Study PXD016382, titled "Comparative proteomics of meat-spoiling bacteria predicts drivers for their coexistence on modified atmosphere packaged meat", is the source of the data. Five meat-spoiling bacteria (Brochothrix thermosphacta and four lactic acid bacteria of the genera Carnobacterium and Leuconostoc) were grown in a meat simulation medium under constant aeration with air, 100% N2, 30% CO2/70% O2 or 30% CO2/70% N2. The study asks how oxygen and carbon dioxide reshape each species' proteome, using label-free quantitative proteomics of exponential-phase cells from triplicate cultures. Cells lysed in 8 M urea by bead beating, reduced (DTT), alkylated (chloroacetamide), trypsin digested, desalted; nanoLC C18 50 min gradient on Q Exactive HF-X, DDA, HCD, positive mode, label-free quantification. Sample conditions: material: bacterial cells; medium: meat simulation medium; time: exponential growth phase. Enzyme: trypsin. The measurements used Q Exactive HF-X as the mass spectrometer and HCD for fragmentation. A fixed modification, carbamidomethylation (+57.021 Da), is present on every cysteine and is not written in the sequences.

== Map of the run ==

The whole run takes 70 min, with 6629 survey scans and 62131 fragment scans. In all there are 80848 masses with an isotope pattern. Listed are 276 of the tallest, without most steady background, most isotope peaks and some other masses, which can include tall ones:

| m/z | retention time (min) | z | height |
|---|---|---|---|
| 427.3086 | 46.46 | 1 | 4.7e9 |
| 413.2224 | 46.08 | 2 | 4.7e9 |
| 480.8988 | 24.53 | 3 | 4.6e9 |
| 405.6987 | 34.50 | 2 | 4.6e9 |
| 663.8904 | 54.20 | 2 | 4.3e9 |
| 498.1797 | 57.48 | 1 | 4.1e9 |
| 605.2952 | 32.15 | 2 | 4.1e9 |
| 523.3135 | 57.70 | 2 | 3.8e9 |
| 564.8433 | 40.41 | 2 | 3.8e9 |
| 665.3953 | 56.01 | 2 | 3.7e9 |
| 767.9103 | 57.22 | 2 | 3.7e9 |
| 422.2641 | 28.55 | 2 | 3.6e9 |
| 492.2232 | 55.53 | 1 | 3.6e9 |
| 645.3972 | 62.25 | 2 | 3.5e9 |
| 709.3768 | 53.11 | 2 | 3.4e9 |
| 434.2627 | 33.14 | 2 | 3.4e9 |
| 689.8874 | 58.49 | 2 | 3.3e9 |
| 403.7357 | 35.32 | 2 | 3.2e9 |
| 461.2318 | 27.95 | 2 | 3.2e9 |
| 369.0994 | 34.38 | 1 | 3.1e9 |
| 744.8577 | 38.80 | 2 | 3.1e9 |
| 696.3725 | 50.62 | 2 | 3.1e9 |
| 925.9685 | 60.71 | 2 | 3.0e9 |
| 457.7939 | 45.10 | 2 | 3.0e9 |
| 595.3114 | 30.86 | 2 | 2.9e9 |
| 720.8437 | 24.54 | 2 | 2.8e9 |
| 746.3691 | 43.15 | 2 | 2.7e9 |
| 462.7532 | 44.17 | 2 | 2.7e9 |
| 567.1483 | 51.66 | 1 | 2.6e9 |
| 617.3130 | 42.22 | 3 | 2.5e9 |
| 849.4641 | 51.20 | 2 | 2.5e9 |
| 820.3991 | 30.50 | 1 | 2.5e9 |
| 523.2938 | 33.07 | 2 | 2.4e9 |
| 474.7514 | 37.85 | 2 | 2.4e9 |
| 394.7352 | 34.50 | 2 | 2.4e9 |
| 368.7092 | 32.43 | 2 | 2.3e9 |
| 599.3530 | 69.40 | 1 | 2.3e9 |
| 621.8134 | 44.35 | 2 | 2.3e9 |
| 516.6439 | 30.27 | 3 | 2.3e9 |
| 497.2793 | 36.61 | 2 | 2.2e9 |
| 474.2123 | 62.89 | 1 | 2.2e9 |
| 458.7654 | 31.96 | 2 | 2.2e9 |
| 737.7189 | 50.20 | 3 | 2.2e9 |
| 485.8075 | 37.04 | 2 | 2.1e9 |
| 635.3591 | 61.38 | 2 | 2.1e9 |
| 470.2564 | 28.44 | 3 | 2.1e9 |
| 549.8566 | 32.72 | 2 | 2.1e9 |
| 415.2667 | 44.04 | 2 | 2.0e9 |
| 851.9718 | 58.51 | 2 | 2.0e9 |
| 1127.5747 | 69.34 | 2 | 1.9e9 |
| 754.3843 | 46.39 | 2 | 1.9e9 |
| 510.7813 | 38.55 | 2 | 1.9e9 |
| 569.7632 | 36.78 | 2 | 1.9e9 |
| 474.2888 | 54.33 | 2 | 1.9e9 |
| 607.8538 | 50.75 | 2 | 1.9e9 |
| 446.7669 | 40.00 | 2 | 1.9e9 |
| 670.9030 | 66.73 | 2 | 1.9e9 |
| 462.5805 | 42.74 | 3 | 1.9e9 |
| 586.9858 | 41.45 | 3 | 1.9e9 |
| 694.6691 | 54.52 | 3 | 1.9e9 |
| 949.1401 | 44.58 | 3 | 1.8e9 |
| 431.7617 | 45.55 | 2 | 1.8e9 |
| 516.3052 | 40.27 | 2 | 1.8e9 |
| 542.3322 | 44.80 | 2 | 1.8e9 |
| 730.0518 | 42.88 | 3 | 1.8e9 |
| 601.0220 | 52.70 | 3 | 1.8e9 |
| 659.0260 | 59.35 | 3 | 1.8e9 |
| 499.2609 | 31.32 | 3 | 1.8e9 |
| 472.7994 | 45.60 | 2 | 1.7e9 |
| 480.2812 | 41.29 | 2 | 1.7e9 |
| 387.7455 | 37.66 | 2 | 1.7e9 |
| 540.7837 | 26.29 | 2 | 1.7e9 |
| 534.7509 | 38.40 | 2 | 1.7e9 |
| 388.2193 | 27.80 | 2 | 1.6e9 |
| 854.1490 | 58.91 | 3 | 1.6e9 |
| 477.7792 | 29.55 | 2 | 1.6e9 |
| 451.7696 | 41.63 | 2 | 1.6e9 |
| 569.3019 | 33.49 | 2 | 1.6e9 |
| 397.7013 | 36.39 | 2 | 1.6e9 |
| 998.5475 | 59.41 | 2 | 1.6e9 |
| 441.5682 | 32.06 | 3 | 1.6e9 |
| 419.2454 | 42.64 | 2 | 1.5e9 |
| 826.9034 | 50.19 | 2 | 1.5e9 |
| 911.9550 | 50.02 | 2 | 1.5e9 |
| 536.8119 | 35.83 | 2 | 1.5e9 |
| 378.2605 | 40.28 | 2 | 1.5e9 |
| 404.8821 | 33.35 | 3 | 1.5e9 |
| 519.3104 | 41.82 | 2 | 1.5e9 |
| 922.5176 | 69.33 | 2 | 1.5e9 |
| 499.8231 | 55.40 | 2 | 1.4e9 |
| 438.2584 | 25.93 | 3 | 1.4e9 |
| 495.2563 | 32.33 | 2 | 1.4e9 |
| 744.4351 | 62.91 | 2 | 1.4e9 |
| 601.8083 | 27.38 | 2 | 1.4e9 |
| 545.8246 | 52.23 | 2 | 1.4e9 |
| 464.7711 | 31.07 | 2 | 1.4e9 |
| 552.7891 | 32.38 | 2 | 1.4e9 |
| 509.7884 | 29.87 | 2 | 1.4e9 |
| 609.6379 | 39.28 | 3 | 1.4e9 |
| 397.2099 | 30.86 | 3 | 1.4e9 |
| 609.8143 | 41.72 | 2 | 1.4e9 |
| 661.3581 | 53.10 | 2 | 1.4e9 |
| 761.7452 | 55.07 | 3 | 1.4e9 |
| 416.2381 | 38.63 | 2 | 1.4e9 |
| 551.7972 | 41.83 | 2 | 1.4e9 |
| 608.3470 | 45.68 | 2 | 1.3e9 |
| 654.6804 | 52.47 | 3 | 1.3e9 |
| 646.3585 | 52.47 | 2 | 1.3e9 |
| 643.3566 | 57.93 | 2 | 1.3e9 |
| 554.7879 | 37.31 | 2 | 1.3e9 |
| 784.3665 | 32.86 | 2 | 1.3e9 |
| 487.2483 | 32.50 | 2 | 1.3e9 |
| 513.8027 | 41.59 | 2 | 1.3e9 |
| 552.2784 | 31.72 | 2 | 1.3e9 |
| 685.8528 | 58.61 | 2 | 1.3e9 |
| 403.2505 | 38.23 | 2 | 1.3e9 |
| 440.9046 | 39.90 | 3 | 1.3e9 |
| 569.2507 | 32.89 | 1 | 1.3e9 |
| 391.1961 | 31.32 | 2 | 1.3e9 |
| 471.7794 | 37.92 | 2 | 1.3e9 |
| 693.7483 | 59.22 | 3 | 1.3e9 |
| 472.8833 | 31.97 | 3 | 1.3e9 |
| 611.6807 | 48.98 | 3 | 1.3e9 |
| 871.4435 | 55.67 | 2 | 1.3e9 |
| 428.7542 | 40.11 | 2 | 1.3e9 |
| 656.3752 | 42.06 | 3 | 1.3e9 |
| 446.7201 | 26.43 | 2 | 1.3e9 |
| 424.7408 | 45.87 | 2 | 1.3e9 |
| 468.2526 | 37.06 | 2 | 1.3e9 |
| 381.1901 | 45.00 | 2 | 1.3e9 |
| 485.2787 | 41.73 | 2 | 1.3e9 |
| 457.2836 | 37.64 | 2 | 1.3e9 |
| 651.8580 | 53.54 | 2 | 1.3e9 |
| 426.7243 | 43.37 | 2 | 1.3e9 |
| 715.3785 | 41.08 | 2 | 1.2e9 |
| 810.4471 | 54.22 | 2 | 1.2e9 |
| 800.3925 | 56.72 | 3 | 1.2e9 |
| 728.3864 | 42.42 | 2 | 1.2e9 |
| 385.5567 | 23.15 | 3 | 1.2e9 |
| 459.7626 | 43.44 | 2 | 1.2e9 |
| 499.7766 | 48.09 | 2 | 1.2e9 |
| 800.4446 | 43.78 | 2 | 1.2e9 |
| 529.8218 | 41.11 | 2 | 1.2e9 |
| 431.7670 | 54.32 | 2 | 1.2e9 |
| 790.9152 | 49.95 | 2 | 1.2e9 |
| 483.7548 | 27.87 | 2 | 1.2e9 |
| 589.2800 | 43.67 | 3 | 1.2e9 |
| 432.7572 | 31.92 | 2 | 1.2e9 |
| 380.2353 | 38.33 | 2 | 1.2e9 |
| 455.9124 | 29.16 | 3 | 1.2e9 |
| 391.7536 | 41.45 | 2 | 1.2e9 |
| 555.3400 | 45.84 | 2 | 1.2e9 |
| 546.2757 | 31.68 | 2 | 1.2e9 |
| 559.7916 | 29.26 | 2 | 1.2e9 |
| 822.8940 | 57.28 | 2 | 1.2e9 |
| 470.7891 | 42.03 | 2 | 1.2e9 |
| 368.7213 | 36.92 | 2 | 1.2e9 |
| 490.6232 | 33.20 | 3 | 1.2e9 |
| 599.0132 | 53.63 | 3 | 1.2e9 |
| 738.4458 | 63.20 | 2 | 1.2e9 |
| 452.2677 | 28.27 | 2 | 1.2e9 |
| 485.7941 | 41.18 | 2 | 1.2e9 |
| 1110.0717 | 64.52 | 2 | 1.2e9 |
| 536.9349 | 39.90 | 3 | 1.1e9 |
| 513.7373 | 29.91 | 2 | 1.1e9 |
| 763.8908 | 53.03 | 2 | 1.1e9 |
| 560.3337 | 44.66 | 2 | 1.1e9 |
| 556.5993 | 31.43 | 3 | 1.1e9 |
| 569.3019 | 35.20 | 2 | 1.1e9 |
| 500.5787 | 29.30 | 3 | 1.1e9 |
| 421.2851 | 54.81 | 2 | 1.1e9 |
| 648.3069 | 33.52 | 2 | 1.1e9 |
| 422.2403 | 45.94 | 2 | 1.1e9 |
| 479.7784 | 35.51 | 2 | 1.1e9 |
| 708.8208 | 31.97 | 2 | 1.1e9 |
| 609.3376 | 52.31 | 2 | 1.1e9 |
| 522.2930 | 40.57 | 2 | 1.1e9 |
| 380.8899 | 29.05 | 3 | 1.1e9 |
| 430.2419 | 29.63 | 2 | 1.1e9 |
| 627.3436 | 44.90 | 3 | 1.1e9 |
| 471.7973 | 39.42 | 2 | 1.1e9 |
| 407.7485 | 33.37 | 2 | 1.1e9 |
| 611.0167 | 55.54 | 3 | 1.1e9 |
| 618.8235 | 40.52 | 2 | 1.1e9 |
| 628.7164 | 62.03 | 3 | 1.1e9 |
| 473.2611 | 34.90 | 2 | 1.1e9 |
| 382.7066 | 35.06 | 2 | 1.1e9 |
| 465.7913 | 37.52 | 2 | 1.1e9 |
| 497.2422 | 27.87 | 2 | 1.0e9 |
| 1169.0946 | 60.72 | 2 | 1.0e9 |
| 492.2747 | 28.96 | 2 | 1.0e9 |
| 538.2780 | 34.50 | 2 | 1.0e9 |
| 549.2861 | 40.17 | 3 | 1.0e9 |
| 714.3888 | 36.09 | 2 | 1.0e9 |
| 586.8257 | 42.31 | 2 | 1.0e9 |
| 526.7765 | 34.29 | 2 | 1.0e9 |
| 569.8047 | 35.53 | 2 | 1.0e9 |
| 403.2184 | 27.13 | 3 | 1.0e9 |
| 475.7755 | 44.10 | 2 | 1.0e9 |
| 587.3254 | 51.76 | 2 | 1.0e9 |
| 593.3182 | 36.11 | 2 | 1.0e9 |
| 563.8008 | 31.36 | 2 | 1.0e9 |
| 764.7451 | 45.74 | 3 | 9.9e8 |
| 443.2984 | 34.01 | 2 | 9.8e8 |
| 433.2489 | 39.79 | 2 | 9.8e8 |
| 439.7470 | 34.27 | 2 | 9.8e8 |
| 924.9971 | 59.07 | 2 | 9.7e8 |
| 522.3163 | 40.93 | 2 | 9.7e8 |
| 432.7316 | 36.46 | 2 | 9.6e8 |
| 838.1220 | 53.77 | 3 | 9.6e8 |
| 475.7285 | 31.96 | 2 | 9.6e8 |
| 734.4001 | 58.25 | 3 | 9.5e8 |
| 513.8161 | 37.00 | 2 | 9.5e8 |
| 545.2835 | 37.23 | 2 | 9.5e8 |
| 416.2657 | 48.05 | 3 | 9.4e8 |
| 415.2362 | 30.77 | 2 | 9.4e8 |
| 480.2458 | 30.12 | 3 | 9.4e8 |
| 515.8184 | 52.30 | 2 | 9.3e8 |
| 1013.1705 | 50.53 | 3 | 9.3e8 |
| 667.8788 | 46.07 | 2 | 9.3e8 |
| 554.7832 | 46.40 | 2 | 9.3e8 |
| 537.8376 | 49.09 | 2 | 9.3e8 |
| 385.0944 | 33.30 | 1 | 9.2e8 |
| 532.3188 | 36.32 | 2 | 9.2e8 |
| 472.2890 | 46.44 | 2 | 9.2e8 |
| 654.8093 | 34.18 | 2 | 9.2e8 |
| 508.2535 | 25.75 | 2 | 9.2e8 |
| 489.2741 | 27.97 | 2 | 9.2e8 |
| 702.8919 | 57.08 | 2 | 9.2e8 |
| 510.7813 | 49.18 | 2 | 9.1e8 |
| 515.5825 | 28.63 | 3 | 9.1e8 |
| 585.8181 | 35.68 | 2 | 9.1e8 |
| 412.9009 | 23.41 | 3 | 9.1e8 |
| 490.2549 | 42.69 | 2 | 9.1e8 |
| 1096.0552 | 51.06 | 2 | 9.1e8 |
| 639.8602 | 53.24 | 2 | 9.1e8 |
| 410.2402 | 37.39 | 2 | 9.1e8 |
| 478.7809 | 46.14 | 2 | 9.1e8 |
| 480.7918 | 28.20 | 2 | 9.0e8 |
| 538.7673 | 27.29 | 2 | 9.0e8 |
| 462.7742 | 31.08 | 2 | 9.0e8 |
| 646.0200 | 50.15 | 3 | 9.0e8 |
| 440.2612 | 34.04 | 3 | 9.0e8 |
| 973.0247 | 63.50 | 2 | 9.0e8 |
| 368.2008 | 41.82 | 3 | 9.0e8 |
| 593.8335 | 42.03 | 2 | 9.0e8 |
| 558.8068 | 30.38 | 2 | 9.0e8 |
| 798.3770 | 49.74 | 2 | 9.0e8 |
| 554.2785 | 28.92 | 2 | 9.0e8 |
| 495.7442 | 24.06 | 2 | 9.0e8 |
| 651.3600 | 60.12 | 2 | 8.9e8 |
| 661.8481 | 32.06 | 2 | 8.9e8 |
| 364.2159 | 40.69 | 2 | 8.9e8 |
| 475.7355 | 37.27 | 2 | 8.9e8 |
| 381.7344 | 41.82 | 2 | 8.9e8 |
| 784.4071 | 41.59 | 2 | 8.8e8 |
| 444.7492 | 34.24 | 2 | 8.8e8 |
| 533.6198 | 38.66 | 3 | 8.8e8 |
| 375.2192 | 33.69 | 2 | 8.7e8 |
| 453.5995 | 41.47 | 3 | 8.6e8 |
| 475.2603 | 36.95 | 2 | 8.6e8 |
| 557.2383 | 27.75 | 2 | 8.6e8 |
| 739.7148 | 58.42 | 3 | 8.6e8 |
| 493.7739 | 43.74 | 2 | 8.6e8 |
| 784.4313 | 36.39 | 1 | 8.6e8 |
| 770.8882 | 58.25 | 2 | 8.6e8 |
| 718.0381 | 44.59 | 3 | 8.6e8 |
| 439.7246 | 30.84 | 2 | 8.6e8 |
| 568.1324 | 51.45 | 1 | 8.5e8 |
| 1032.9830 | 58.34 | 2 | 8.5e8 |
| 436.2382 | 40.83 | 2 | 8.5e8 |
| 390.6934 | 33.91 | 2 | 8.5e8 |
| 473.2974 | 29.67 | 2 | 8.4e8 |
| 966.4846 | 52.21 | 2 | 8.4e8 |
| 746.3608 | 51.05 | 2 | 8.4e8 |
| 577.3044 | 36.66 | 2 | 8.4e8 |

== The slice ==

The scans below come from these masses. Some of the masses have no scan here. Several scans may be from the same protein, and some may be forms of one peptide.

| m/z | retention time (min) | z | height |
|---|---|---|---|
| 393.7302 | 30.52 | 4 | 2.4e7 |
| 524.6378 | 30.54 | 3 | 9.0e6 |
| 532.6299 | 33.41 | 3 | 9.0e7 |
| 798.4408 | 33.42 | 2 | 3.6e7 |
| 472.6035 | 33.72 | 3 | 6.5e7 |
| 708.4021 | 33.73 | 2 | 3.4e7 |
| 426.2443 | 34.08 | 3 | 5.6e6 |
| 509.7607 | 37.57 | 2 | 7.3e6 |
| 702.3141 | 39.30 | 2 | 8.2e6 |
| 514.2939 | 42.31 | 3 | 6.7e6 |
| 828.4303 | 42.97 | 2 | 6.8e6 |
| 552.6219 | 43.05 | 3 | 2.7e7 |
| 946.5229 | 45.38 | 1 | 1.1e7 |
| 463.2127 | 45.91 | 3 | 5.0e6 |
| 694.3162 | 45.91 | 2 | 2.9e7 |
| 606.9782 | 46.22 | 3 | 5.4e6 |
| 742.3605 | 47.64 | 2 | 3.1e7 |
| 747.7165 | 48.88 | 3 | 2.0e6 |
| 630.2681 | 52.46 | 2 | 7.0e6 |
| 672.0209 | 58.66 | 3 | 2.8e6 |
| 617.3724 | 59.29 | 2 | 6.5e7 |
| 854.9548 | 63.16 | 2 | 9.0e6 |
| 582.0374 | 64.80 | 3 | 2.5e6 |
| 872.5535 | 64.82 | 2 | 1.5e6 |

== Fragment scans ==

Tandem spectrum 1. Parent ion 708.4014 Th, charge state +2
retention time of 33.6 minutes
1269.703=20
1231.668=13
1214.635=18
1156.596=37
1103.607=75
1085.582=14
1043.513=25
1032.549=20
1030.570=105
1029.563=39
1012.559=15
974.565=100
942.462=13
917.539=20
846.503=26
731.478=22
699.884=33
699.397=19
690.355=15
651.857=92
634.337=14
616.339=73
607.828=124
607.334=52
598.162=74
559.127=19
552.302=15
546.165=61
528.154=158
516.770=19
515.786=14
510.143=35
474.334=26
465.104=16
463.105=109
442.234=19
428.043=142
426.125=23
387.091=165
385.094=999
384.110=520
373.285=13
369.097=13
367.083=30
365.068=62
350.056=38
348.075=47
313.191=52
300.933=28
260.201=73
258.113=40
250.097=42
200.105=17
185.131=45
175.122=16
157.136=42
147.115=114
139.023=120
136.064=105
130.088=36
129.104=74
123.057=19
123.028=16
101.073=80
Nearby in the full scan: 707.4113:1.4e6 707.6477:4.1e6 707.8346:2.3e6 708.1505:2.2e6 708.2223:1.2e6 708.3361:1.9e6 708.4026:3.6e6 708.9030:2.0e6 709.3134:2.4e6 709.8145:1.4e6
Putative peptide: LAQEGADKETILK
Posterior probability: 99%
Could also be: -
Identified fragments: 101.07 (Q immonium), 129.10 (y1-H2O), 130.09 (y1-NH3), 147.12 (y1), 157.14 (a2), 185.13 (b2), 258.11 (internal-EGA), 260.20 (y2), 313.19 (b3), 373.29 (y3), 442.23 (b4), 474.33 (y4), 552.30 (y10++), 607.33 (y11-H2O++), 607.83 (y11-NH3++), 616.34 (y11++), 651.86 (y12++), 699.40 (p-H2O++), 699.88 (p-NH3++), 731.48 (y6), 846.50 (y7), 917.54 (y8), 942.46 (b9), 974.57 (y9), 1043.51 (b10), 1103.61 (y10), 1156.60 (b11), 1214.64 (y11-NH3), 1231.67 (y11)

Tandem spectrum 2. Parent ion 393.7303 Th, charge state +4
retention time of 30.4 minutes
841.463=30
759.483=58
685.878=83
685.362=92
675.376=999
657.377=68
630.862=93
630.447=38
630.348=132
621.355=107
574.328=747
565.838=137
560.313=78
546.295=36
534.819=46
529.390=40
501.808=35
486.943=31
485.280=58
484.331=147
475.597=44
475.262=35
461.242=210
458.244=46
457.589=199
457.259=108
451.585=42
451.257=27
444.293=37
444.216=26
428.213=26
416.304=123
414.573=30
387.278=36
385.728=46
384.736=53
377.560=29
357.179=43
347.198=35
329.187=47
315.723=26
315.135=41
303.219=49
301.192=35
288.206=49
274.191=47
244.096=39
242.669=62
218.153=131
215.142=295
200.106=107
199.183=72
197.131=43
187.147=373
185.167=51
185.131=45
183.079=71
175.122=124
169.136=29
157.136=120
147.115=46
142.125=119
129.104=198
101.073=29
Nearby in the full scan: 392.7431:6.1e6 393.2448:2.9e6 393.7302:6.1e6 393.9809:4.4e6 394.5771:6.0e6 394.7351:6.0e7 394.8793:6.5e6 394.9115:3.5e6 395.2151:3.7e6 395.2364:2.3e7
Compared with scan 1, the neutral mass is about 156.10 Da heavier. Recurring here: scan 1's b2. Shifted by that mass: scan 1's y1 to 303.22 (y2 here), y2 to 416.30 (y3 here), y3 to 529.39 (y4 here).
Putative peptide: LAQEGADKETILKR
Posterior probability: 99%
Could also be: -
Identified fragments: 101.07 (Q immonium), 157.14 (a2), 175.12 (y1), 185.13 (b2), 303.22 (y2), 315.72 (y5++), 377.56 (y10+++), 416.30 (y3), 444.29 (y7++), 486.94 (y13+++), 501.81 (y8++), 529.39 (y4), 565.84 (y10++), 621.36 (y11-H2O++), 685.88 (y12-NH3++), 759.48 (y6)

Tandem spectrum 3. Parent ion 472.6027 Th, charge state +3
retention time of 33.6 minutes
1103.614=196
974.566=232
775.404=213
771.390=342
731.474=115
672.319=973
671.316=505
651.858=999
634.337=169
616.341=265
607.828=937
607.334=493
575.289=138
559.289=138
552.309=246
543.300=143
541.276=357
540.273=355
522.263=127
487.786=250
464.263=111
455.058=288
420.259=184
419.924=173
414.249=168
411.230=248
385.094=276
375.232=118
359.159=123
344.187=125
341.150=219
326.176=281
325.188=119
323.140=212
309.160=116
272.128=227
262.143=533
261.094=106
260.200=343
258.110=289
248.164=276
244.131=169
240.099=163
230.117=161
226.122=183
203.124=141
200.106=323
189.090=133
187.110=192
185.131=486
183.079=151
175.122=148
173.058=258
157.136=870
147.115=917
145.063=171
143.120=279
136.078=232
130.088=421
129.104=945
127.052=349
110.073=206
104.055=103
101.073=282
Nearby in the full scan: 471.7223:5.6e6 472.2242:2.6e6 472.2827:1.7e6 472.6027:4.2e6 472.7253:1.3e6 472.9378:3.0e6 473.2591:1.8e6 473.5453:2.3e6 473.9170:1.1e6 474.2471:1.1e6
Same neutral mass as scan 1, at another charge and at about the same time. Recurring here: that scan's y1, y2, y6, y9, y10, y10++, y11++ and y12++.
Putative peptide: LAQEGADKETILK
Posterior probability: 99%
Could also be: -
Identified fragments: 101.07 (Q immonium), 129.10 (y1-H2O), 130.09 (y1-NH3), 147.12 (y1), 157.14 (a2), 185.13 (b2), 260.20 (y2), 326.18 (internal-ETI-H2O), 344.19 (internal-ETI), 487.79 (y9++), 522.26 (b10++), 543.30 (y10-H2O++), 552.31 (y10++), 607.33 (y11-H2O++), 607.83 (y11-NH3++), 616.34 (y11++), 651.86 (y12++), 731.47 (y6), 974.57 (y9), 1103.61 (y10)
Likely co-fragmented peptide: GDVMEYTK (2+, m/z 471.72): 173.06 (b2), 248.16 (y2), 272.13 (b3), 411.23 (y3), 540.27 (y4), 671.32 (y5)

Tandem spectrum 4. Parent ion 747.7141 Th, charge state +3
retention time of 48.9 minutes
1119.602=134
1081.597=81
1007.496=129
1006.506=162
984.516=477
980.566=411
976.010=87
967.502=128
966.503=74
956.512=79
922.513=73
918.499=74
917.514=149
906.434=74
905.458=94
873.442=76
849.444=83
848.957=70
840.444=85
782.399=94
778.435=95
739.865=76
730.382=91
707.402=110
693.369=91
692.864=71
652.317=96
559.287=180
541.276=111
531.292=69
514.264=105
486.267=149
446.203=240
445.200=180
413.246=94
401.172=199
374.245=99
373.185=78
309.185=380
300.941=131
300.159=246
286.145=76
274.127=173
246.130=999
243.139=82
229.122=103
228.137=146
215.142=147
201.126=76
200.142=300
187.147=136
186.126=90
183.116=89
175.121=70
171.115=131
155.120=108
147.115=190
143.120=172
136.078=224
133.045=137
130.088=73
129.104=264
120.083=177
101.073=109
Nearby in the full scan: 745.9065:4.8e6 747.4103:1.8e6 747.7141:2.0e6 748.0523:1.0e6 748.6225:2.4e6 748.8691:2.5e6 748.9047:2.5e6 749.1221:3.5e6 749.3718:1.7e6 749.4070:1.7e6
Putative peptide: CLGDVQLAHQLGSCQSINLK
Posterior probability: 90%
Could also be: -
Identified fragments: 101.07 (Q immonium), 129.10 (y1-H2O), 130.09 (y1-NH3), 133.05 (a1), 147.12 (y1), 246.13 (a2), 274.13 (b2), 286.15 (internal-LGD), 374.25 (y3), 692.86 (y12++), 693.37 (y12++ iso1), 840.44 (y15-NH3++), 848.96 (y15++), 976.01 (y18-NH3++), 984.52 (y18++), 1006.51 (y9), 1119.60 (y10)

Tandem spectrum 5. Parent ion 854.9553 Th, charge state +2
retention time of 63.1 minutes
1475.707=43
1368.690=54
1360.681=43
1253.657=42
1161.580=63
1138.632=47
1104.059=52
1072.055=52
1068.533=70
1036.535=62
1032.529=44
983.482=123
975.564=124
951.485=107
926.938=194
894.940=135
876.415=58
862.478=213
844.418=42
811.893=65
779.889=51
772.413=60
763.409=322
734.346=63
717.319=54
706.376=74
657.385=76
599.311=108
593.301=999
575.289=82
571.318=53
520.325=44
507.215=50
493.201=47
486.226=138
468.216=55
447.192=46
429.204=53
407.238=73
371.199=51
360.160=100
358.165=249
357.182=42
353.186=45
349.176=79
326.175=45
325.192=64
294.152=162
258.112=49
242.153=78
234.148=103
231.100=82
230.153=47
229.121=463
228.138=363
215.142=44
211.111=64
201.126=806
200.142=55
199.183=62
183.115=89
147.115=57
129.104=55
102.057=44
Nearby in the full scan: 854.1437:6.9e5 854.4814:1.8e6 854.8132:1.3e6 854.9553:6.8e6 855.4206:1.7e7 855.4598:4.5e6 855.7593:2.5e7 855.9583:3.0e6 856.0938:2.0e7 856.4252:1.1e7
Putative peptide: LNLDDYLVGIPFDSK
Posterior probability: 99%
Could also be: -
Identified fragments: 129.10 (y1-H2O), 147.12 (y1), 200.14 (a2), 211.11 (b2-NH3), 228.14 (b2), 234.15 (y2), 349.18 (y3), 360.16 (internal-PFD), 447.19 (internal-PFDS), 507.22 (internal-LDDY), 575.29 (y5-H2O), 593.30 (y5), 717.32 (b6-NH3), 734.35 (b6), 763.41 (y7), 862.48 (y8), 975.56 (y9), 1138.63 (y10), 1253.66 (y11), 1368.69 (y12)

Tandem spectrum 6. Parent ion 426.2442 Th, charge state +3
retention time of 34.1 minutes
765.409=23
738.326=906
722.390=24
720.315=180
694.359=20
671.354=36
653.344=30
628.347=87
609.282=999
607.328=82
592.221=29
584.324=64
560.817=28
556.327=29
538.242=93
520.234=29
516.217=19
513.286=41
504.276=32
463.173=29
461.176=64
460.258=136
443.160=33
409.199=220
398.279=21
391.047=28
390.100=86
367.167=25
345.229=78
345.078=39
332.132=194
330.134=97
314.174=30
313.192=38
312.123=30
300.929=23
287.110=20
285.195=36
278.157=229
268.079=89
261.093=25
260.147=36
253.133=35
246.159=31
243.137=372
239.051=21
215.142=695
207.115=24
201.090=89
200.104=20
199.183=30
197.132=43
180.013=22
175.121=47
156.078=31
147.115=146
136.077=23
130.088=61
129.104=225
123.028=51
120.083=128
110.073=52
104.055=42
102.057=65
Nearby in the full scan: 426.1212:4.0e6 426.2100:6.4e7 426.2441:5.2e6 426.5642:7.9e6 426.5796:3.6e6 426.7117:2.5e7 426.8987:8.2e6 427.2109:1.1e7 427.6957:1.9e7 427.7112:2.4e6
Putative peptide: GVIIEHPQEVR
Posterior probability: 75%
Could also be: -
Identified fragments: 102.06 (E immonium), 110.07 (H immonium), 129.10 (a2), 175.12 (y1), 504.28 (y8++), 513.29 (y4-H2O), 560.82 (y9++), 628.35 (y5), 765.41 (y6)

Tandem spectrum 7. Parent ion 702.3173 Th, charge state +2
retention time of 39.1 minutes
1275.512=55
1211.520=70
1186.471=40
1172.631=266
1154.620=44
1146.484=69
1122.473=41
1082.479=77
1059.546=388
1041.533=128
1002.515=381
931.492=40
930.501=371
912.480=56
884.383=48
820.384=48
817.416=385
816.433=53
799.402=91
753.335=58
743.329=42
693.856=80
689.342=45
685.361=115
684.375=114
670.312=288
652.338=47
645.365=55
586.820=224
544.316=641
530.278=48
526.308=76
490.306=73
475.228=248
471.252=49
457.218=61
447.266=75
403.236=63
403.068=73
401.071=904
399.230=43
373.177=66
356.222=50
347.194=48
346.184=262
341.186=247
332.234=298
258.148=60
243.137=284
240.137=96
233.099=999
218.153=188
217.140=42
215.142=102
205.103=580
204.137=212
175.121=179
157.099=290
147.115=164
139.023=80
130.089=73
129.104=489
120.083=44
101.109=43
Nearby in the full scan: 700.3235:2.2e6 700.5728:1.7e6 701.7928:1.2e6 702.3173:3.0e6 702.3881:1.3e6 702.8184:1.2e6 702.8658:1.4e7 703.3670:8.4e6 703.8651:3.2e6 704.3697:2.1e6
Putative peptide: KEDFMGMM[Oxidation]AEAK
Posterior probability: 45%
Could also be: KEDFMGM[Oxidation]MAEAK (prob. 40%)
The site of the modification is ambiguous.
Identified fragments (first sequence): 101.11 (a1), 120.08 (F immonium), 129.10 (y1-H2O), 130.09 (y1-NH3), 147.12 (y1), 218.15 (y2), 240.14 (b2-H2O), 258.15 (b2), 347.19 (y3), 373.18 (b3), 670.31 (p-CH4SO++), 689.34 (y7-CH4SO), 753.34 (y7), 820.38 (y8-CH4SO), 884.38 (y8), 1082.48 (y10-CH4SO), 1122.47 (b10-CH4SO), 1146.48 (y10), 1186.47 (b10), 1211.52 (y11-CH4SO), 1275.51 (y11)

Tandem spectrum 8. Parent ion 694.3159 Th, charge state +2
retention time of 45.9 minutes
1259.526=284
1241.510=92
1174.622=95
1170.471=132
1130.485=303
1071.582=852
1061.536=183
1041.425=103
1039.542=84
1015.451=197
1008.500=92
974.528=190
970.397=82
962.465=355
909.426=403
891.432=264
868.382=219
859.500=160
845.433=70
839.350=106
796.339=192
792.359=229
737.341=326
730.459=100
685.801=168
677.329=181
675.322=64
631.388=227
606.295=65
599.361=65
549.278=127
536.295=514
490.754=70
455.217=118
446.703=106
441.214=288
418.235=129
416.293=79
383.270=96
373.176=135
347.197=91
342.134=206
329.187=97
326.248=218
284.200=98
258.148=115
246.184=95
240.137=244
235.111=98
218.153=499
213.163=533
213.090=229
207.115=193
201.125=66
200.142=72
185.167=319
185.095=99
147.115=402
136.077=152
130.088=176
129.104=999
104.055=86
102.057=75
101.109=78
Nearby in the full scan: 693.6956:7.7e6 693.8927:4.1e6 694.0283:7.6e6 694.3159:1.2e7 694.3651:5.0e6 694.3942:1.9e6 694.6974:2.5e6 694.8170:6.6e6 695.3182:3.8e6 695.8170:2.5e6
Putative peptide: KEDFMGMMAEAK
Posterior probability: 99%
Could also be: -
Identified fragments: 101.11 (a1), 102.06 (E immonium), 104.06 (M immonium), 129.10 (y1-H2O), 130.09 (y1-NH3), 147.12 (y1), 200.14 (y2-H2O), 201.13 (y2-NH3), 218.15 (y2), 240.14 (b2-H2O), 258.15 (b2), 329.19 (y3-H2O), 347.20 (y3), 373.18 (b3), 418.24 (y4), 549.28 (y5), 685.80 (p-NH3++), 737.34 (y7), 839.35 (b7), 868.38 (y8), 970.40 (b8), 1015.45 (y9), 1041.43 (b9), 1130.49 (y10), 1170.47 (b10), 1241.51 (b11), 1259.53 (y11)
Likely co-fragmented peptide: LVIVAVDASENTR (2+, m/z 693.89): 213.16 (b2), 326.25 (b3), 606.30 (y5), 677.33 (y6), 792.36 (y7), 891.43 (y8), 962.47 (y9), 1061.54 (y10), 1174.62 (y11)

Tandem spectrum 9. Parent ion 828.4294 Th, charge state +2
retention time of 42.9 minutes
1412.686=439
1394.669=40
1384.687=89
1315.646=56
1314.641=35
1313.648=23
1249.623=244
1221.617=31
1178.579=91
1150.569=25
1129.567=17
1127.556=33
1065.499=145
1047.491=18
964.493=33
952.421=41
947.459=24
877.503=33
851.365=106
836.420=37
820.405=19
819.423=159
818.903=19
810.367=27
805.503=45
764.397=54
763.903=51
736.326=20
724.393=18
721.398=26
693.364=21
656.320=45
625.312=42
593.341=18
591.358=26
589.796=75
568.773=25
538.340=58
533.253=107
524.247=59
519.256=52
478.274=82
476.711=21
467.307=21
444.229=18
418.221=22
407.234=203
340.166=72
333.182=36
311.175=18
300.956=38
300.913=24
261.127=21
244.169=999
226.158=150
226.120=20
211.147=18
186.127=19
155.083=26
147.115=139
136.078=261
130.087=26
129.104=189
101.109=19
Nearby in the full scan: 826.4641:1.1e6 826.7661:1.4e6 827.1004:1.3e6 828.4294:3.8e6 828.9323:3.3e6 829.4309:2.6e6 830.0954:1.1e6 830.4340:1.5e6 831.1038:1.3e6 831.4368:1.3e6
Putative peptide: ETGRYEDTLIAYPK
Posterior probability: 99%
Could also be: -
Identified fragments: 101.11 (K immonium), 129.10 (y1-H2O), 130.09 (y1-NH3), 136.08 (Y immonium), 147.12 (y1), 226.16 (y2-H2O), 244.17 (y2), 261.13 (internal-YP), 407.23 (y3), 444.23 (b4), 476.71 (b8++), 478.27 (y4), 524.25 (b9-H2O++), 533.25 (b9++), 589.80 (b10++), 591.36 (y5), 625.31 (b11++), 763.90 (y13++), 819.42 (p-H2O++), 851.37 (b7), 952.42 (b8), 1047.49 (b9-H2O), 1065.50 (b9), 1178.58 (b10), 1249.62 (b11), 1384.69 (a12), 1394.67 (b12-H2O), 1412.69 (b12)

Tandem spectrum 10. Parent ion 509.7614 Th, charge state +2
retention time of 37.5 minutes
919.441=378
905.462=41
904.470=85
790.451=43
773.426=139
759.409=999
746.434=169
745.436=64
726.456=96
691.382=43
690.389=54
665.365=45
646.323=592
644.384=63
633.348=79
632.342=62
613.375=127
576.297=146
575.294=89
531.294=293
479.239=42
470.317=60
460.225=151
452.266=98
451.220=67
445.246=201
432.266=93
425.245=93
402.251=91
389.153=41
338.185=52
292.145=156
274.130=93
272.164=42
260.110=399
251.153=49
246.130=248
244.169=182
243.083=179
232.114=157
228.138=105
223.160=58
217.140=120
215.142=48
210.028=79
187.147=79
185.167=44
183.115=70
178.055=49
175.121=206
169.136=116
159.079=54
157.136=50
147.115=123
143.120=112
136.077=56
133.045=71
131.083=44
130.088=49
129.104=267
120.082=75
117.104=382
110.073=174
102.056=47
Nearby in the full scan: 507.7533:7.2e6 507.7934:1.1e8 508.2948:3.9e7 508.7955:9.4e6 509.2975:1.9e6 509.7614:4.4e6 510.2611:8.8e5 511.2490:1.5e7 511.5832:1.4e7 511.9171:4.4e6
Putative peptide: VCLDENIR
Posterior probability: 99%
Could also be: -
Identified fragments: 102.06 (E immonium), 133.05 (C(cam) immonium), 175.12 (y1), 232.11 (a2), 260.11 (b2), 389.15 (internal-CLD), 402.25 (y3), 451.22 (y7-H2O++), 460.23 (y7++), 531.29 (y4), 646.32 (y5), 759.41 (y6), 919.44 (y7)

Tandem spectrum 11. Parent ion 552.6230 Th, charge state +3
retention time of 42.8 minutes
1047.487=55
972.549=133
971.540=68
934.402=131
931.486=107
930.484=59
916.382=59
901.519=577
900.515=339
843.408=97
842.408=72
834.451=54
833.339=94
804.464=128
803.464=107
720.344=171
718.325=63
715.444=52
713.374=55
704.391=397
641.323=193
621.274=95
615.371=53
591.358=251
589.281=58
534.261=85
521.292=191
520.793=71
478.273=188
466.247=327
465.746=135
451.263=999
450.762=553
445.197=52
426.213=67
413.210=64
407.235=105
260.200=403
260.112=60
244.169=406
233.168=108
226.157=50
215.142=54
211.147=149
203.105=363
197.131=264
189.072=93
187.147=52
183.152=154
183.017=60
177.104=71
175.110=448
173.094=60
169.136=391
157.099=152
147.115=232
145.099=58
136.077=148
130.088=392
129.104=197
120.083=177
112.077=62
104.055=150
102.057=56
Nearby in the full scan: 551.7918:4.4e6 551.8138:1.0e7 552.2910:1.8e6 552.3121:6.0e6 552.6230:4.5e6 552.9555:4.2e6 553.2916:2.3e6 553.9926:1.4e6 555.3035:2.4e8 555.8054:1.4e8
Same neutral mass as scan 9, in a different charge state and at about the same time. Shared peaks include scan 9's y1, y2, y3, y4 and y5.
Putative peptide: ETGRYEDTLIAYPK
Posterior probability: 90%
Could also be: -
Identified fragments: 102.06 (a1), 129.10 (y1-H2O), 130.09 (y1-NH3), 136.08 (Y immonium), 147.12 (y1), 203.11 (a2), 226.16 (y2-H2O), 244.17 (y2), 407.24 (y3), 426.21 (b4-H2O), 478.27 (y4), 589.28 (b5-H2O), 591.36 (y5), 718.33 (b6-H2O), 934.40 (b8-H2O), 1047.49 (b9-H2O)

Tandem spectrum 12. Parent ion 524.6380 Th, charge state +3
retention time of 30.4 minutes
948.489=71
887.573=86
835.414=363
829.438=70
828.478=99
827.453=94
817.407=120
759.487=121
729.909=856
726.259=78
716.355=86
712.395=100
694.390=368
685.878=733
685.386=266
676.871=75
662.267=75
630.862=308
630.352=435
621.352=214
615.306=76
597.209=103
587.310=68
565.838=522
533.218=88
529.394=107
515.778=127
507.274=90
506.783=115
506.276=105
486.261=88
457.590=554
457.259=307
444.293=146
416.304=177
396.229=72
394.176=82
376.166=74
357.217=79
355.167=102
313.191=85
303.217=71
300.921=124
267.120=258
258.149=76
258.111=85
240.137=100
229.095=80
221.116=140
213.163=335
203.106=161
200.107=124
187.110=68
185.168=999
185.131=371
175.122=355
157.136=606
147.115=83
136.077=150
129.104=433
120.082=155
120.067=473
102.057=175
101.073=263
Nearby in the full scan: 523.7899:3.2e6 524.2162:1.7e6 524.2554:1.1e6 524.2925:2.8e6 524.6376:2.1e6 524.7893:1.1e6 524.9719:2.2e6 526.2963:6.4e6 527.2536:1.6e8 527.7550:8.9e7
The same neutral mass as scan 2, in a different charge state and at about the same time. Shared peaks include that scan's b2, y1, y2, y3, y4, y6, y7++ and y10++.
Putative peptide: LAQEGADKETILKR
Posterior probability: 99%
Could also be: -
Identified fragments: 101.07 (Q immonium), 102.06 (E immonium), 157.14 (a2), 175.12 (y1), 185.13 (b2), 200.11 (internal-AQ), 240.14 (internal-KE-H2O), 258.11 (internal-QE), 258.15 (internal-KE), 303.22 (y2), 313.19 (b3), 416.30 (y3), 444.29 (y7++), 529.39 (y4), 565.84 (y10++), 621.35 (y11-H2O++), 685.39 (y12-H2O++), 685.88 (y12-NH3++), 694.39 (y12++), 729.91 (y13++), 759.49 (y6), 887.57 (y7)

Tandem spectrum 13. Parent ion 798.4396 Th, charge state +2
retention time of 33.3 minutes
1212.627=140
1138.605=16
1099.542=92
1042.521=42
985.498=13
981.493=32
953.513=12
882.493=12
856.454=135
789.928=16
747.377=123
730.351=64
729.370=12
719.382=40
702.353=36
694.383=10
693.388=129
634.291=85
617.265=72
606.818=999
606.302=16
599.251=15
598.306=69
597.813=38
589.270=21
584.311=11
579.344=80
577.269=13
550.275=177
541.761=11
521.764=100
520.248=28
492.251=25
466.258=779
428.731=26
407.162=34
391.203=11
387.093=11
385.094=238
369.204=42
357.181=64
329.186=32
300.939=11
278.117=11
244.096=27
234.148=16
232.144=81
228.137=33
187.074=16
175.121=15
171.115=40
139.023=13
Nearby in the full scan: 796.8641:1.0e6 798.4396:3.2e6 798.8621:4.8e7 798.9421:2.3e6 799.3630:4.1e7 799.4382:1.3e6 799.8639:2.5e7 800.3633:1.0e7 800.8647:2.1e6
Putative peptide: LSGTVNAAHQAAQLSK
Posterior probability: 90%
Could also be: -
Identified fragments: 234.15 (y2), 789.93 (p-NH3++), 882.49 (y8), 953.51 (y9), 1138.61 (y11)

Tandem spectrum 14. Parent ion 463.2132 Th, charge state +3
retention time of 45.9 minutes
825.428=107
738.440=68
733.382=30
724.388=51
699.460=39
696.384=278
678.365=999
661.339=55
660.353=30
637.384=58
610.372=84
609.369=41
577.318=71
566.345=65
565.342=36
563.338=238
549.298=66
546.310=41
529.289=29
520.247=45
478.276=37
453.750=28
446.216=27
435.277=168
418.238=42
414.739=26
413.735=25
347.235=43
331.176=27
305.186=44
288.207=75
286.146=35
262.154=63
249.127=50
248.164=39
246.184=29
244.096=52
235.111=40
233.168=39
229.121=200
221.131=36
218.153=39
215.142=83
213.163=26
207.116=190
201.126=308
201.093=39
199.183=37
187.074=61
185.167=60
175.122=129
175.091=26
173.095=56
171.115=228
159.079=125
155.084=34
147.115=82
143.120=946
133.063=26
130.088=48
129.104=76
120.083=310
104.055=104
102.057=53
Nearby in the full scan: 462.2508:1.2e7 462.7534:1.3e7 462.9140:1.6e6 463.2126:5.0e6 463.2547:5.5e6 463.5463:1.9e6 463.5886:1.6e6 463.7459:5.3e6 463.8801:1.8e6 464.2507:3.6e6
Putative peptide: KEDFMGMMAEAK
Posterior probability: 90%
Could also be: -
Identified fragments: 104.06 (M immonium), 120.08 (F immonium), 130.09 (y1-NH3), 147.12 (y1), 201.13 (y2-NH3), 218.15 (y2), 520.25 (b4)

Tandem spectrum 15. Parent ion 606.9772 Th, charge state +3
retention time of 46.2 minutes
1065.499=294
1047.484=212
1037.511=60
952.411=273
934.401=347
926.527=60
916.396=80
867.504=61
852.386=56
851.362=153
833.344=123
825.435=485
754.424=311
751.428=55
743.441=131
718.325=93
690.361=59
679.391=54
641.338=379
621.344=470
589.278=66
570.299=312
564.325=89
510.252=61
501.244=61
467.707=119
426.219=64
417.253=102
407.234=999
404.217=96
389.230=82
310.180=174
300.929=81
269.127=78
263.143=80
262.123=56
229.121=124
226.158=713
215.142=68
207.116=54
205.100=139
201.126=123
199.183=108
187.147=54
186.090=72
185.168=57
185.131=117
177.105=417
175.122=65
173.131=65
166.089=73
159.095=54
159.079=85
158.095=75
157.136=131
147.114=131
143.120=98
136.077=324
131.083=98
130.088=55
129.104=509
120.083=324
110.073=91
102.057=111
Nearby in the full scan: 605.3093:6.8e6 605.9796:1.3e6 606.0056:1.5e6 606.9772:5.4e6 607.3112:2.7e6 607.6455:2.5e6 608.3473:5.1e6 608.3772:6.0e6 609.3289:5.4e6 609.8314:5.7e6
Compared with scan 11, the neutral mass is about 163.06 Da heavier. Shifted by that mass: that scan's y1 to 310.18 (y2 here), y2 to 407.23 (y3 here), y3 to 570.30 (y4 here), y4 to 641.34 (y5 here), y5 to 754.42 (y6 here).
Putative peptide: ETGRYEDTLIAYPKY
Posterior probability: 99%
Could also be: -
Identified fragments: 102.06 (a1), 131.08 (internal-TG-CO), 136.08 (Y immonium), 157.14 (internal-IA-CO), 159.08 (internal-TG), 185.13 (internal-IA), 187.15 (internal-TL-CO), 215.14 (internal-TL), 226.16 (internal-PK), 310.18 (y2), 407.23 (y3), 426.22 (b4-H2O), 467.71 (b8-H2O++), 570.30 (y4), 589.28 (b5-H2O), 641.34 (y5), 718.33 (b6-H2O), 754.42 (y6), 851.36 (b7), 867.50 (y7), 934.40 (b8-H2O), 952.41 (b8), 1047.48 (b9-H2O), 1065.50 (b9)

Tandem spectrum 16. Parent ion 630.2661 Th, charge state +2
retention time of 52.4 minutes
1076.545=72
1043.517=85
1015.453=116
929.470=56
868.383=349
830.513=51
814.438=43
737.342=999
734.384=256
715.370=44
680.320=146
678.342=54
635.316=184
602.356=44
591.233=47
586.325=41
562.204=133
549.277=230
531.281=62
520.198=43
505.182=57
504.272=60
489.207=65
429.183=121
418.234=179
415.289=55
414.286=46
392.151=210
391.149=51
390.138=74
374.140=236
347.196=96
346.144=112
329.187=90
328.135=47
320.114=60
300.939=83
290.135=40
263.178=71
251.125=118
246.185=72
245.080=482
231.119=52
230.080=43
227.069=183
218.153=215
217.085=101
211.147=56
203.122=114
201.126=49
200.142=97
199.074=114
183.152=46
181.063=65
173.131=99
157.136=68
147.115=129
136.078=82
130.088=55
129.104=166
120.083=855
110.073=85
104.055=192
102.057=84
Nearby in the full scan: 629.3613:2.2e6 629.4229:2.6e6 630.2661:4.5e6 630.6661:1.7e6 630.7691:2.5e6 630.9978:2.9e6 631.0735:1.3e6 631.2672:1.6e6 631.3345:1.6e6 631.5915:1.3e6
Against scan 8, the neutral mass is about 128.10 Da lighter. Recurring here: scan 8's y1, y2, y3, y4, y5, y7, y8 and y9. Shifted by that mass: scan 8's b3 to 245.08 (b2 here).
Putative peptide: EDFMGMMAEAK
Posterior probability: 99%
Could also be: -
Identified fragments: 102.06 (a1), 104.06 (M immonium), 120.08 (F immonium), 129.10 (y1-H2O), 130.09 (y1-NH3), 147.12 (y1), 200.14 (y2-H2O), 201.13 (y2-NH3), 217.09 (a2), 218.15 (y2), 227.07 (b2-H2O), 245.08 (b2), 320.11 (internal-MGM), 329.19 (y3-H2O), 347.20 (y3), 374.14 (b3-H2O), 391.15 (internal-GMMA), 392.15 (b3), 418.23 (y4), 505.18 (b4-H2O), 549.28 (y5), 562.20 (b5-H2O), 680.32 (y6), 737.34 (y7), 868.38 (y8), 1015.45 (y9)

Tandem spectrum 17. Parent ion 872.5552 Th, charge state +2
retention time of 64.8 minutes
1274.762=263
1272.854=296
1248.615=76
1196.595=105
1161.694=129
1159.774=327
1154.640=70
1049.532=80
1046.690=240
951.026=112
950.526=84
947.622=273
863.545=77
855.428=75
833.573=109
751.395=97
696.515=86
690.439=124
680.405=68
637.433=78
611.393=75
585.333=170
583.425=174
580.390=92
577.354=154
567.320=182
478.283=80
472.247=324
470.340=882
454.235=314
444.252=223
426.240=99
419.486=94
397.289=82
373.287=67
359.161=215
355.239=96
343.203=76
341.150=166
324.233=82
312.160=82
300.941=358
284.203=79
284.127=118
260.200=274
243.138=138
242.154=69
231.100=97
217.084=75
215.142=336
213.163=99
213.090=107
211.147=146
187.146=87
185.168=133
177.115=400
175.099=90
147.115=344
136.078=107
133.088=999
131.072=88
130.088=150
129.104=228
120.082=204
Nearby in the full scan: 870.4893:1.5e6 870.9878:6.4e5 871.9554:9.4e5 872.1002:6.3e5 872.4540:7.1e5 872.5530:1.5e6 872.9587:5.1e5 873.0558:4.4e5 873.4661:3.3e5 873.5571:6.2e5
Putative peptide: ETAGLILVNHLLPLIK
Posterior probability: 99%
Could also be: -
Identified fragments: 129.10 (y1-H2O), 130.09 (y1-NH3), 147.12 (y1), 185.17 (internal-LV-CO), 211.15 (internal-LP), 213.09 (b2-H2O), 213.16 (internal-LV), 231.10 (b2), 242.15 (internal-AGL), 260.20 (y2), 284.13 (b3-H2O), 284.20 (internal-GLI), 324.23 (internal-LLP), 341.15 (b4-H2O), 343.20 (internal-TAGL), 355.24 (internal-AGLI), 359.16 (b4), 373.29 (y3), 397.29 (internal-GLIL), 444.25 (a5), 454.24 (b5-H2O), 470.34 (y4), 472.25 (b5), 478.28 (internal-NHLL), 567.32 (b6-H2O), 580.39 (y10++), 583.43 (y5), 585.33 (b6), 680.41 (b7-H2O), 696.52 (y6), 833.57 (y7), 863.55 (p-H2O++), 947.62 (y8), 1046.69 (y9), 1159.77 (y10), 1272.85 (y11), 1274.76 (b12)

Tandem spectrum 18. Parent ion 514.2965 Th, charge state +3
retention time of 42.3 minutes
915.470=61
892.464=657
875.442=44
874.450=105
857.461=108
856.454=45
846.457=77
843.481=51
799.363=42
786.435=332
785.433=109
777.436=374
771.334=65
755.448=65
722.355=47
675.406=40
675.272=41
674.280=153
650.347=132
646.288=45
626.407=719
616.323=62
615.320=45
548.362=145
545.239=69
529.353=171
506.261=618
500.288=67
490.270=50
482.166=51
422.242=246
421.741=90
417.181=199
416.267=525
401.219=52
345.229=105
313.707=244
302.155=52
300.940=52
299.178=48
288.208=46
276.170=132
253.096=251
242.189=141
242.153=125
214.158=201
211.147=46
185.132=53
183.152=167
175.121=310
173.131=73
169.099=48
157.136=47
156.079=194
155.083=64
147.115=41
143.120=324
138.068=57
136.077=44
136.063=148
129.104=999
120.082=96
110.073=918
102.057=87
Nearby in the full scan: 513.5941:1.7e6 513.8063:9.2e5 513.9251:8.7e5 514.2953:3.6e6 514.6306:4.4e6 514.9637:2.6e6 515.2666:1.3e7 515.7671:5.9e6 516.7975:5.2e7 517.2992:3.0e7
Putative peptide: IKPGFDQEPIAAVR
Posterior probability: 99%
Could also be: -
Identified fragments: 102.06 (E immonium), 120.08 (F immonium), 175.12 (y1), 242.15 (internal-AAV), 242.19 (b2), 302.16 (internal-PGF), 313.71 (y6++), 345.23 (y3), 416.27 (y4), 417.18 (internal-PGFD), 529.35 (y5), 545.24 (internal-PGFDQ), 626.41 (y6), 650.35 (y12++), 755.45 (y7), 915.47 (b8)

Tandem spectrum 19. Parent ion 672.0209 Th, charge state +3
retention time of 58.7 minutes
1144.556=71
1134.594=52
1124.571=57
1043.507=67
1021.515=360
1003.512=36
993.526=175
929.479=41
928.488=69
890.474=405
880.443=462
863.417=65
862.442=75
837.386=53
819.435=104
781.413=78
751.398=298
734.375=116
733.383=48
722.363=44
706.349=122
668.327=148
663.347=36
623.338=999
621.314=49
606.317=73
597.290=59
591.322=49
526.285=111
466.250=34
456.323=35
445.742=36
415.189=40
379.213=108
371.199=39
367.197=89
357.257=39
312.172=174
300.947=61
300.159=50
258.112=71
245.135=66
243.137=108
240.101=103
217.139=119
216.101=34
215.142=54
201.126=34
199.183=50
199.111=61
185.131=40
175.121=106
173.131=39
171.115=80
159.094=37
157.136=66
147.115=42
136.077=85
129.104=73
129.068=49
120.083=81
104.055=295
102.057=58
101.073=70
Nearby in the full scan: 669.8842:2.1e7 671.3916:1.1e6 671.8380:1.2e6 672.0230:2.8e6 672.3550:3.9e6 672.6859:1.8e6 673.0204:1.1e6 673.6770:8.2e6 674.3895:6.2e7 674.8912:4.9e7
Putative peptide: ALDKYDLAMIEQPFGFR
Posterior probability: 99%
Could also be: -
Identified fragments: 101.07 (Q immonium), 102.06 (E immonium), 104.06 (M immonium), 120.08 (F immonium), 136.08 (Y immonium), 157.14 (a2), 175.12 (y1), 185.13 (b2), 215.14 (internal-IE-CO), 217.14 (internal-MI-CO), 240.10 (internal-EQ-H2O), 243.14 (internal-IE), 245.14 (internal-MI), 258.11 (internal-EQ), 300.16 (b3), 312.17 (y5++), 371.20 (internal-IEQ), 379.21 (y3), 445.74 (b8++), 526.29 (y4), 591.32 (b5), 606.32 (y5-NH3), 623.34 (y5), 706.35 (b6), 734.38 (y6-NH3), 751.40 (y6), 819.44 (b7), 863.42 (y7-NH3), 880.44 (y7), 890.47 (b8), 993.53 (y8), 1003.51 (b9-H2O), 1021.52 (b9), 1124.57 (y9), 1134.59 (b10)

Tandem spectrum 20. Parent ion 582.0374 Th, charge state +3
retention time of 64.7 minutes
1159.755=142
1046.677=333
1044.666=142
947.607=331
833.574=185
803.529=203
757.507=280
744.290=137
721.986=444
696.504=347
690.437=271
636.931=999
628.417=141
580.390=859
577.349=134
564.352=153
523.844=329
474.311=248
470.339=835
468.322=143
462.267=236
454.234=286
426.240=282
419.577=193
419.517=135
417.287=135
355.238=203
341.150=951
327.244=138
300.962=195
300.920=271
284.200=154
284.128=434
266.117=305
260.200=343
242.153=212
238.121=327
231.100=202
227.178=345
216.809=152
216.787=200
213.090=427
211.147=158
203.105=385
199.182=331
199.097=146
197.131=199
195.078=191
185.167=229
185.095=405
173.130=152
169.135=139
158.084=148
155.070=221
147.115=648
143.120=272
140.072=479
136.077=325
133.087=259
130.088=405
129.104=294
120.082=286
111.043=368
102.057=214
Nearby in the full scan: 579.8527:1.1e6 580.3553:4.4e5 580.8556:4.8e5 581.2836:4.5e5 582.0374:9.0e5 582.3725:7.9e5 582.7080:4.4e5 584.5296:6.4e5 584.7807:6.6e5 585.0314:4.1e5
The same neutral mass as scan 17, at another charge and at about the same time. The peaks in common include scan 17's y2, y4, y6, y7, y8, y9, y10 and y10++.
Putative peptide: ETAGLILVNHLLPLIK
Posterior probability: 99%
Could also be: -
Identified fragments: 102.06 (a1), 129.10 (y1-H2O), 130.09 (y1-NH3), 147.12 (y1), 199.18 (internal-LI-CO), 203.11 (a2), 211.15 (internal-LP), 213.09 (b2-H2O), 227.18 (internal-LI), 231.10 (b2), 242.15 (internal-AGL), 260.20 (y2), 284.13 (b3-H2O), 284.20 (internal-GLI), 341.15 (b4-H2O), 355.24 (internal-AGLI), 417.29 (y7++), 454.23 (b5-H2O), 470.34 (y4), 474.31 (y8++), 523.84 (y9++), 580.39 (y10++), 628.42 (y11-NH3++), 636.93 (y11++), 696.50 (y6), 721.99 (y13++), 757.51 (y14++), 833.57 (y7), 947.61 (y8), 1046.68 (y9), 1159.76 (y10)

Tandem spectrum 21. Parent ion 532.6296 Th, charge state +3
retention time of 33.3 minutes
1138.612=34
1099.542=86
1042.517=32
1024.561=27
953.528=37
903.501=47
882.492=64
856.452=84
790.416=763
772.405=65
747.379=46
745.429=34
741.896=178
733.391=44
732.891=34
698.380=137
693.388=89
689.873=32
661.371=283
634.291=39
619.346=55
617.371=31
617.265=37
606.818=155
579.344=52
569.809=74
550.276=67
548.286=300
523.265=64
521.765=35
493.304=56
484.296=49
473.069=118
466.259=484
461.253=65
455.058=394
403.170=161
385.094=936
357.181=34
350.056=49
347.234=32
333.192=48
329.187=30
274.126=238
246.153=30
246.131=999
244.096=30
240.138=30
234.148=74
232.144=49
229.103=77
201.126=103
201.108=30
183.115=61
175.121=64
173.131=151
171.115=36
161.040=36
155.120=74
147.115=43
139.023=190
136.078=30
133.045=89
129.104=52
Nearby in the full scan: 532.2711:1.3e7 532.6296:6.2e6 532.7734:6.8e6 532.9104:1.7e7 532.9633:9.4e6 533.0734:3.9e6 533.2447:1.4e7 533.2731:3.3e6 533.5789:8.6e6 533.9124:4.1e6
The same neutral mass as scan 13, at another charge and at about the same time. Shared peaks include scan 13's y2, y8, y9 and y11.
Putative peptide: LSGTVNAAHQAAQLSK
Posterior probability: 99%
Could also be: -
Identified fragments: 129.10 (y1-H2O), 147.12 (y1), 173.13 (a2), 183.12 (b2-H2O), 201.13 (b2), 234.15 (y2), 240.14 (b3-H2O), 347.23 (y3), 569.81 (y11++), 617.37 (y6), 619.35 (y12++), 689.87 (y14-NH3++), 698.38 (y14++), 732.89 (y15-H2O++), 733.39 (y15-H2O++ iso1), 741.90 (y15++), 745.43 (y7), 882.49 (y8), 953.53 (y9), 1024.56 (y10), 1138.61 (y11)

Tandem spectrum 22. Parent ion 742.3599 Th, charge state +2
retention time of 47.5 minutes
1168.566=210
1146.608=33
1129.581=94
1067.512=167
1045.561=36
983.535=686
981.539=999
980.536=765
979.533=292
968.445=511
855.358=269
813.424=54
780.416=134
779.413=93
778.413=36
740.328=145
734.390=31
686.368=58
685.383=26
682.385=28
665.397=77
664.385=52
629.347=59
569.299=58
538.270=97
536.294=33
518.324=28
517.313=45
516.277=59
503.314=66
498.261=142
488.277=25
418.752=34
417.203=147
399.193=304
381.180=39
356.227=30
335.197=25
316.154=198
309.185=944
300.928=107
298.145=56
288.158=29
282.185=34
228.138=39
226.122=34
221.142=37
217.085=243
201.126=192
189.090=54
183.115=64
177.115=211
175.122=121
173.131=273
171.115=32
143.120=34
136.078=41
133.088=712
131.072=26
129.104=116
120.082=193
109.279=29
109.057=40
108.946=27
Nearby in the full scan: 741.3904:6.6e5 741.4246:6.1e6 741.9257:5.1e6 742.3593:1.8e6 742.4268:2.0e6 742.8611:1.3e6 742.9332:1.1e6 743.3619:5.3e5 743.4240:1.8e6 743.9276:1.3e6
Putative peptide: TDVTVIDSDFTDR
Posterior probability: 99%
Could also be: -
Identified fragments: 120.08 (F immonium), 175.12 (y1), 189.09 (a2), 217.09 (b2), 288.16 (a3), 298.15 (b3-H2O), 316.15 (b3), 399.19 (b4-H2O), 417.20 (b4), 488.28 (a5), 498.26 (b5-H2O), 516.28 (b5), 538.27 (y4), 740.33 (y6), 855.36 (y7), 968.45 (y8), 1067.51 (y9), 1168.57 (y10)

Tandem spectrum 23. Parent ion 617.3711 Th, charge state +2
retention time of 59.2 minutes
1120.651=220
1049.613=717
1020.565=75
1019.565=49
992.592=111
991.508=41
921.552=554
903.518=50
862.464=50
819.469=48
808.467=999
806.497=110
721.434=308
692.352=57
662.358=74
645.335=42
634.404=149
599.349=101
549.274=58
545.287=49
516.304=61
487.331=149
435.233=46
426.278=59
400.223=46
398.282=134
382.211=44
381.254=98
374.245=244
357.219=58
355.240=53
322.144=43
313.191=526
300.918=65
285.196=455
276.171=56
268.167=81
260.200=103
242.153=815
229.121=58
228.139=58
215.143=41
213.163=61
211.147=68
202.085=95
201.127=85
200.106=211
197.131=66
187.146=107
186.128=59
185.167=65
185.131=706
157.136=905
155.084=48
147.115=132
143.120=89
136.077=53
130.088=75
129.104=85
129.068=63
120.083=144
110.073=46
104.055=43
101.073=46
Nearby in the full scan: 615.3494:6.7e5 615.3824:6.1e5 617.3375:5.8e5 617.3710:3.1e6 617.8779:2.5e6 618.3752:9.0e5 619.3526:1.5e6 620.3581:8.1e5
Putative peptide: LAGALSSFLNIK
Posterior probability: 99%
Could also be: -
Identified fragments: 101.07 (internal-AG-CO), 120.08 (F immonium), 129.07 (internal-AG), 129.10 (y1-H2O), 130.09 (y1-NH3), 147.12 (y1), 157.14 (a2), 185.13 (b2), 200.11 (internal-AGA), 201.13 (internal-LS), 228.14 (internal-LN), 242.15 (b3), 260.20 (y2), 285.20 (a4), 313.19 (b4), 322.14 (internal-SSF), 357.22 (y3-NH3), 374.25 (y3), 398.28 (a5), 426.28 (b5), 435.23 (internal-LSSF), 487.33 (y4), 516.30 (y10-H2O++), 634.40 (y5), 721.43 (y6), 808.47 (y7), 921.55 (y8), 992.59 (y9), 1049.61 (y10), 1120.65 (y11)

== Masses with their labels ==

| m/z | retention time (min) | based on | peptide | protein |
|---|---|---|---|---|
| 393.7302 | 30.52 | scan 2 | LAQEGADKETILKR | DegV family protein (A0AAW9K8J9) |
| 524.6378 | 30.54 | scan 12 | LAQEGADKETILKR | DegV family protein (A0AAW9K8J9) |
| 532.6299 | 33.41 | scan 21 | LSGTVNAAHQAAQLSK | DegV family protein (A0AAW9K8J9) |
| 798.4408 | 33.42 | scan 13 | LSGTVNAAHQAAQLSK | DegV family protein (A0AAW9K8J9) |
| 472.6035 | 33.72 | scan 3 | LAQEGADKETILK | DegV family protein (A0AAW9K8J9) |
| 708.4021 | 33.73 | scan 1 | LAQEGADKETILK | DegV family protein (A0AAW9K8J9) |
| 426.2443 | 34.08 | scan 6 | GVIIEHPQEVR (uncertain) | menC, if the peptide is right |
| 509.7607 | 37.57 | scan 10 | VCLDENIR | menC |
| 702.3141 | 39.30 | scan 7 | KEDFMGMM[Oxidation]AEAK (site uncertain) | DegV family protein (A0AAW9K8J9) |
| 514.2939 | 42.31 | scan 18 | IKPGFDQEPIAAVR | menC |
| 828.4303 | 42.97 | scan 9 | ETGRYEDTLIAYPK | DUF3013 family protein (A0AAW9K0F6) |
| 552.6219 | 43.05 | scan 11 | ETGRYEDTLIAYPK | DUF3013 family protein (A0AAW9K0F6) |
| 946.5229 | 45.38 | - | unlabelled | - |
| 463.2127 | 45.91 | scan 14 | KEDFMGMMAEAK | DegV family protein (A0AAW9K8J9) |
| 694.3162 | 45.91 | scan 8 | KEDFMGMMAEAK | DegV family protein (A0AAW9K8J9) |
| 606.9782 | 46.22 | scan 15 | ETGRYEDTLIAYPKY | DUF3013 family protein (A0AAW9K0F6) |
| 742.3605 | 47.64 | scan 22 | TDVTVIDSDFTDR | DegV family protein (A0AAW9K8J9) |
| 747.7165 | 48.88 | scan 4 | CLGDVQLAHQLGSCQSINLK | menC |
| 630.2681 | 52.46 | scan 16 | EDFMGMMAEAK | DegV family protein (A0AAW9K8J9) |
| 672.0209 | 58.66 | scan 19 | ALDKYDLAMIEQPFGFR | menC |
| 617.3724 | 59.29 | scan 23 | LAGALSSFLNIK | DegV family protein (A0AAW9K8J9) |
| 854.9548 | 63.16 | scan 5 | LNLDDYLVGIPFDSK | DUF3013 family protein (A0AAW9K0F6) |
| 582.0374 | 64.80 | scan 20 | ETAGLILVNHLLPLIK | menC |
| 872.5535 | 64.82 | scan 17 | ETAGLILVNHLLPLIK | menC |

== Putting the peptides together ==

- Scans 1, 2, 3, 7, 8, 12, 13, 14, 16, 21, 22 and 23: 7 peptides of DegV family protein (RAK27_17805, A0AAW9K8J9). These scans cover residues 46-57, 93-121, 133-146 and 175-186 of its 280 residues.
- Scans 4, 10, 17, 18, 19 and 20: 5 peptides of o-succinylbenzoate synthase (menC, A0AAW9K318). These scans cover residues 62-77, 165-178, 204-220 and 236-263 of its 371 residues. Scan 6 may belong here too.
- Scans 5, 9, 11 and 15: 3 peptides of DUF3013 family protein (RAK27_05055, A0AAW9K0F6). These scans cover residues 79-93 and 149-163 of its 163 residues.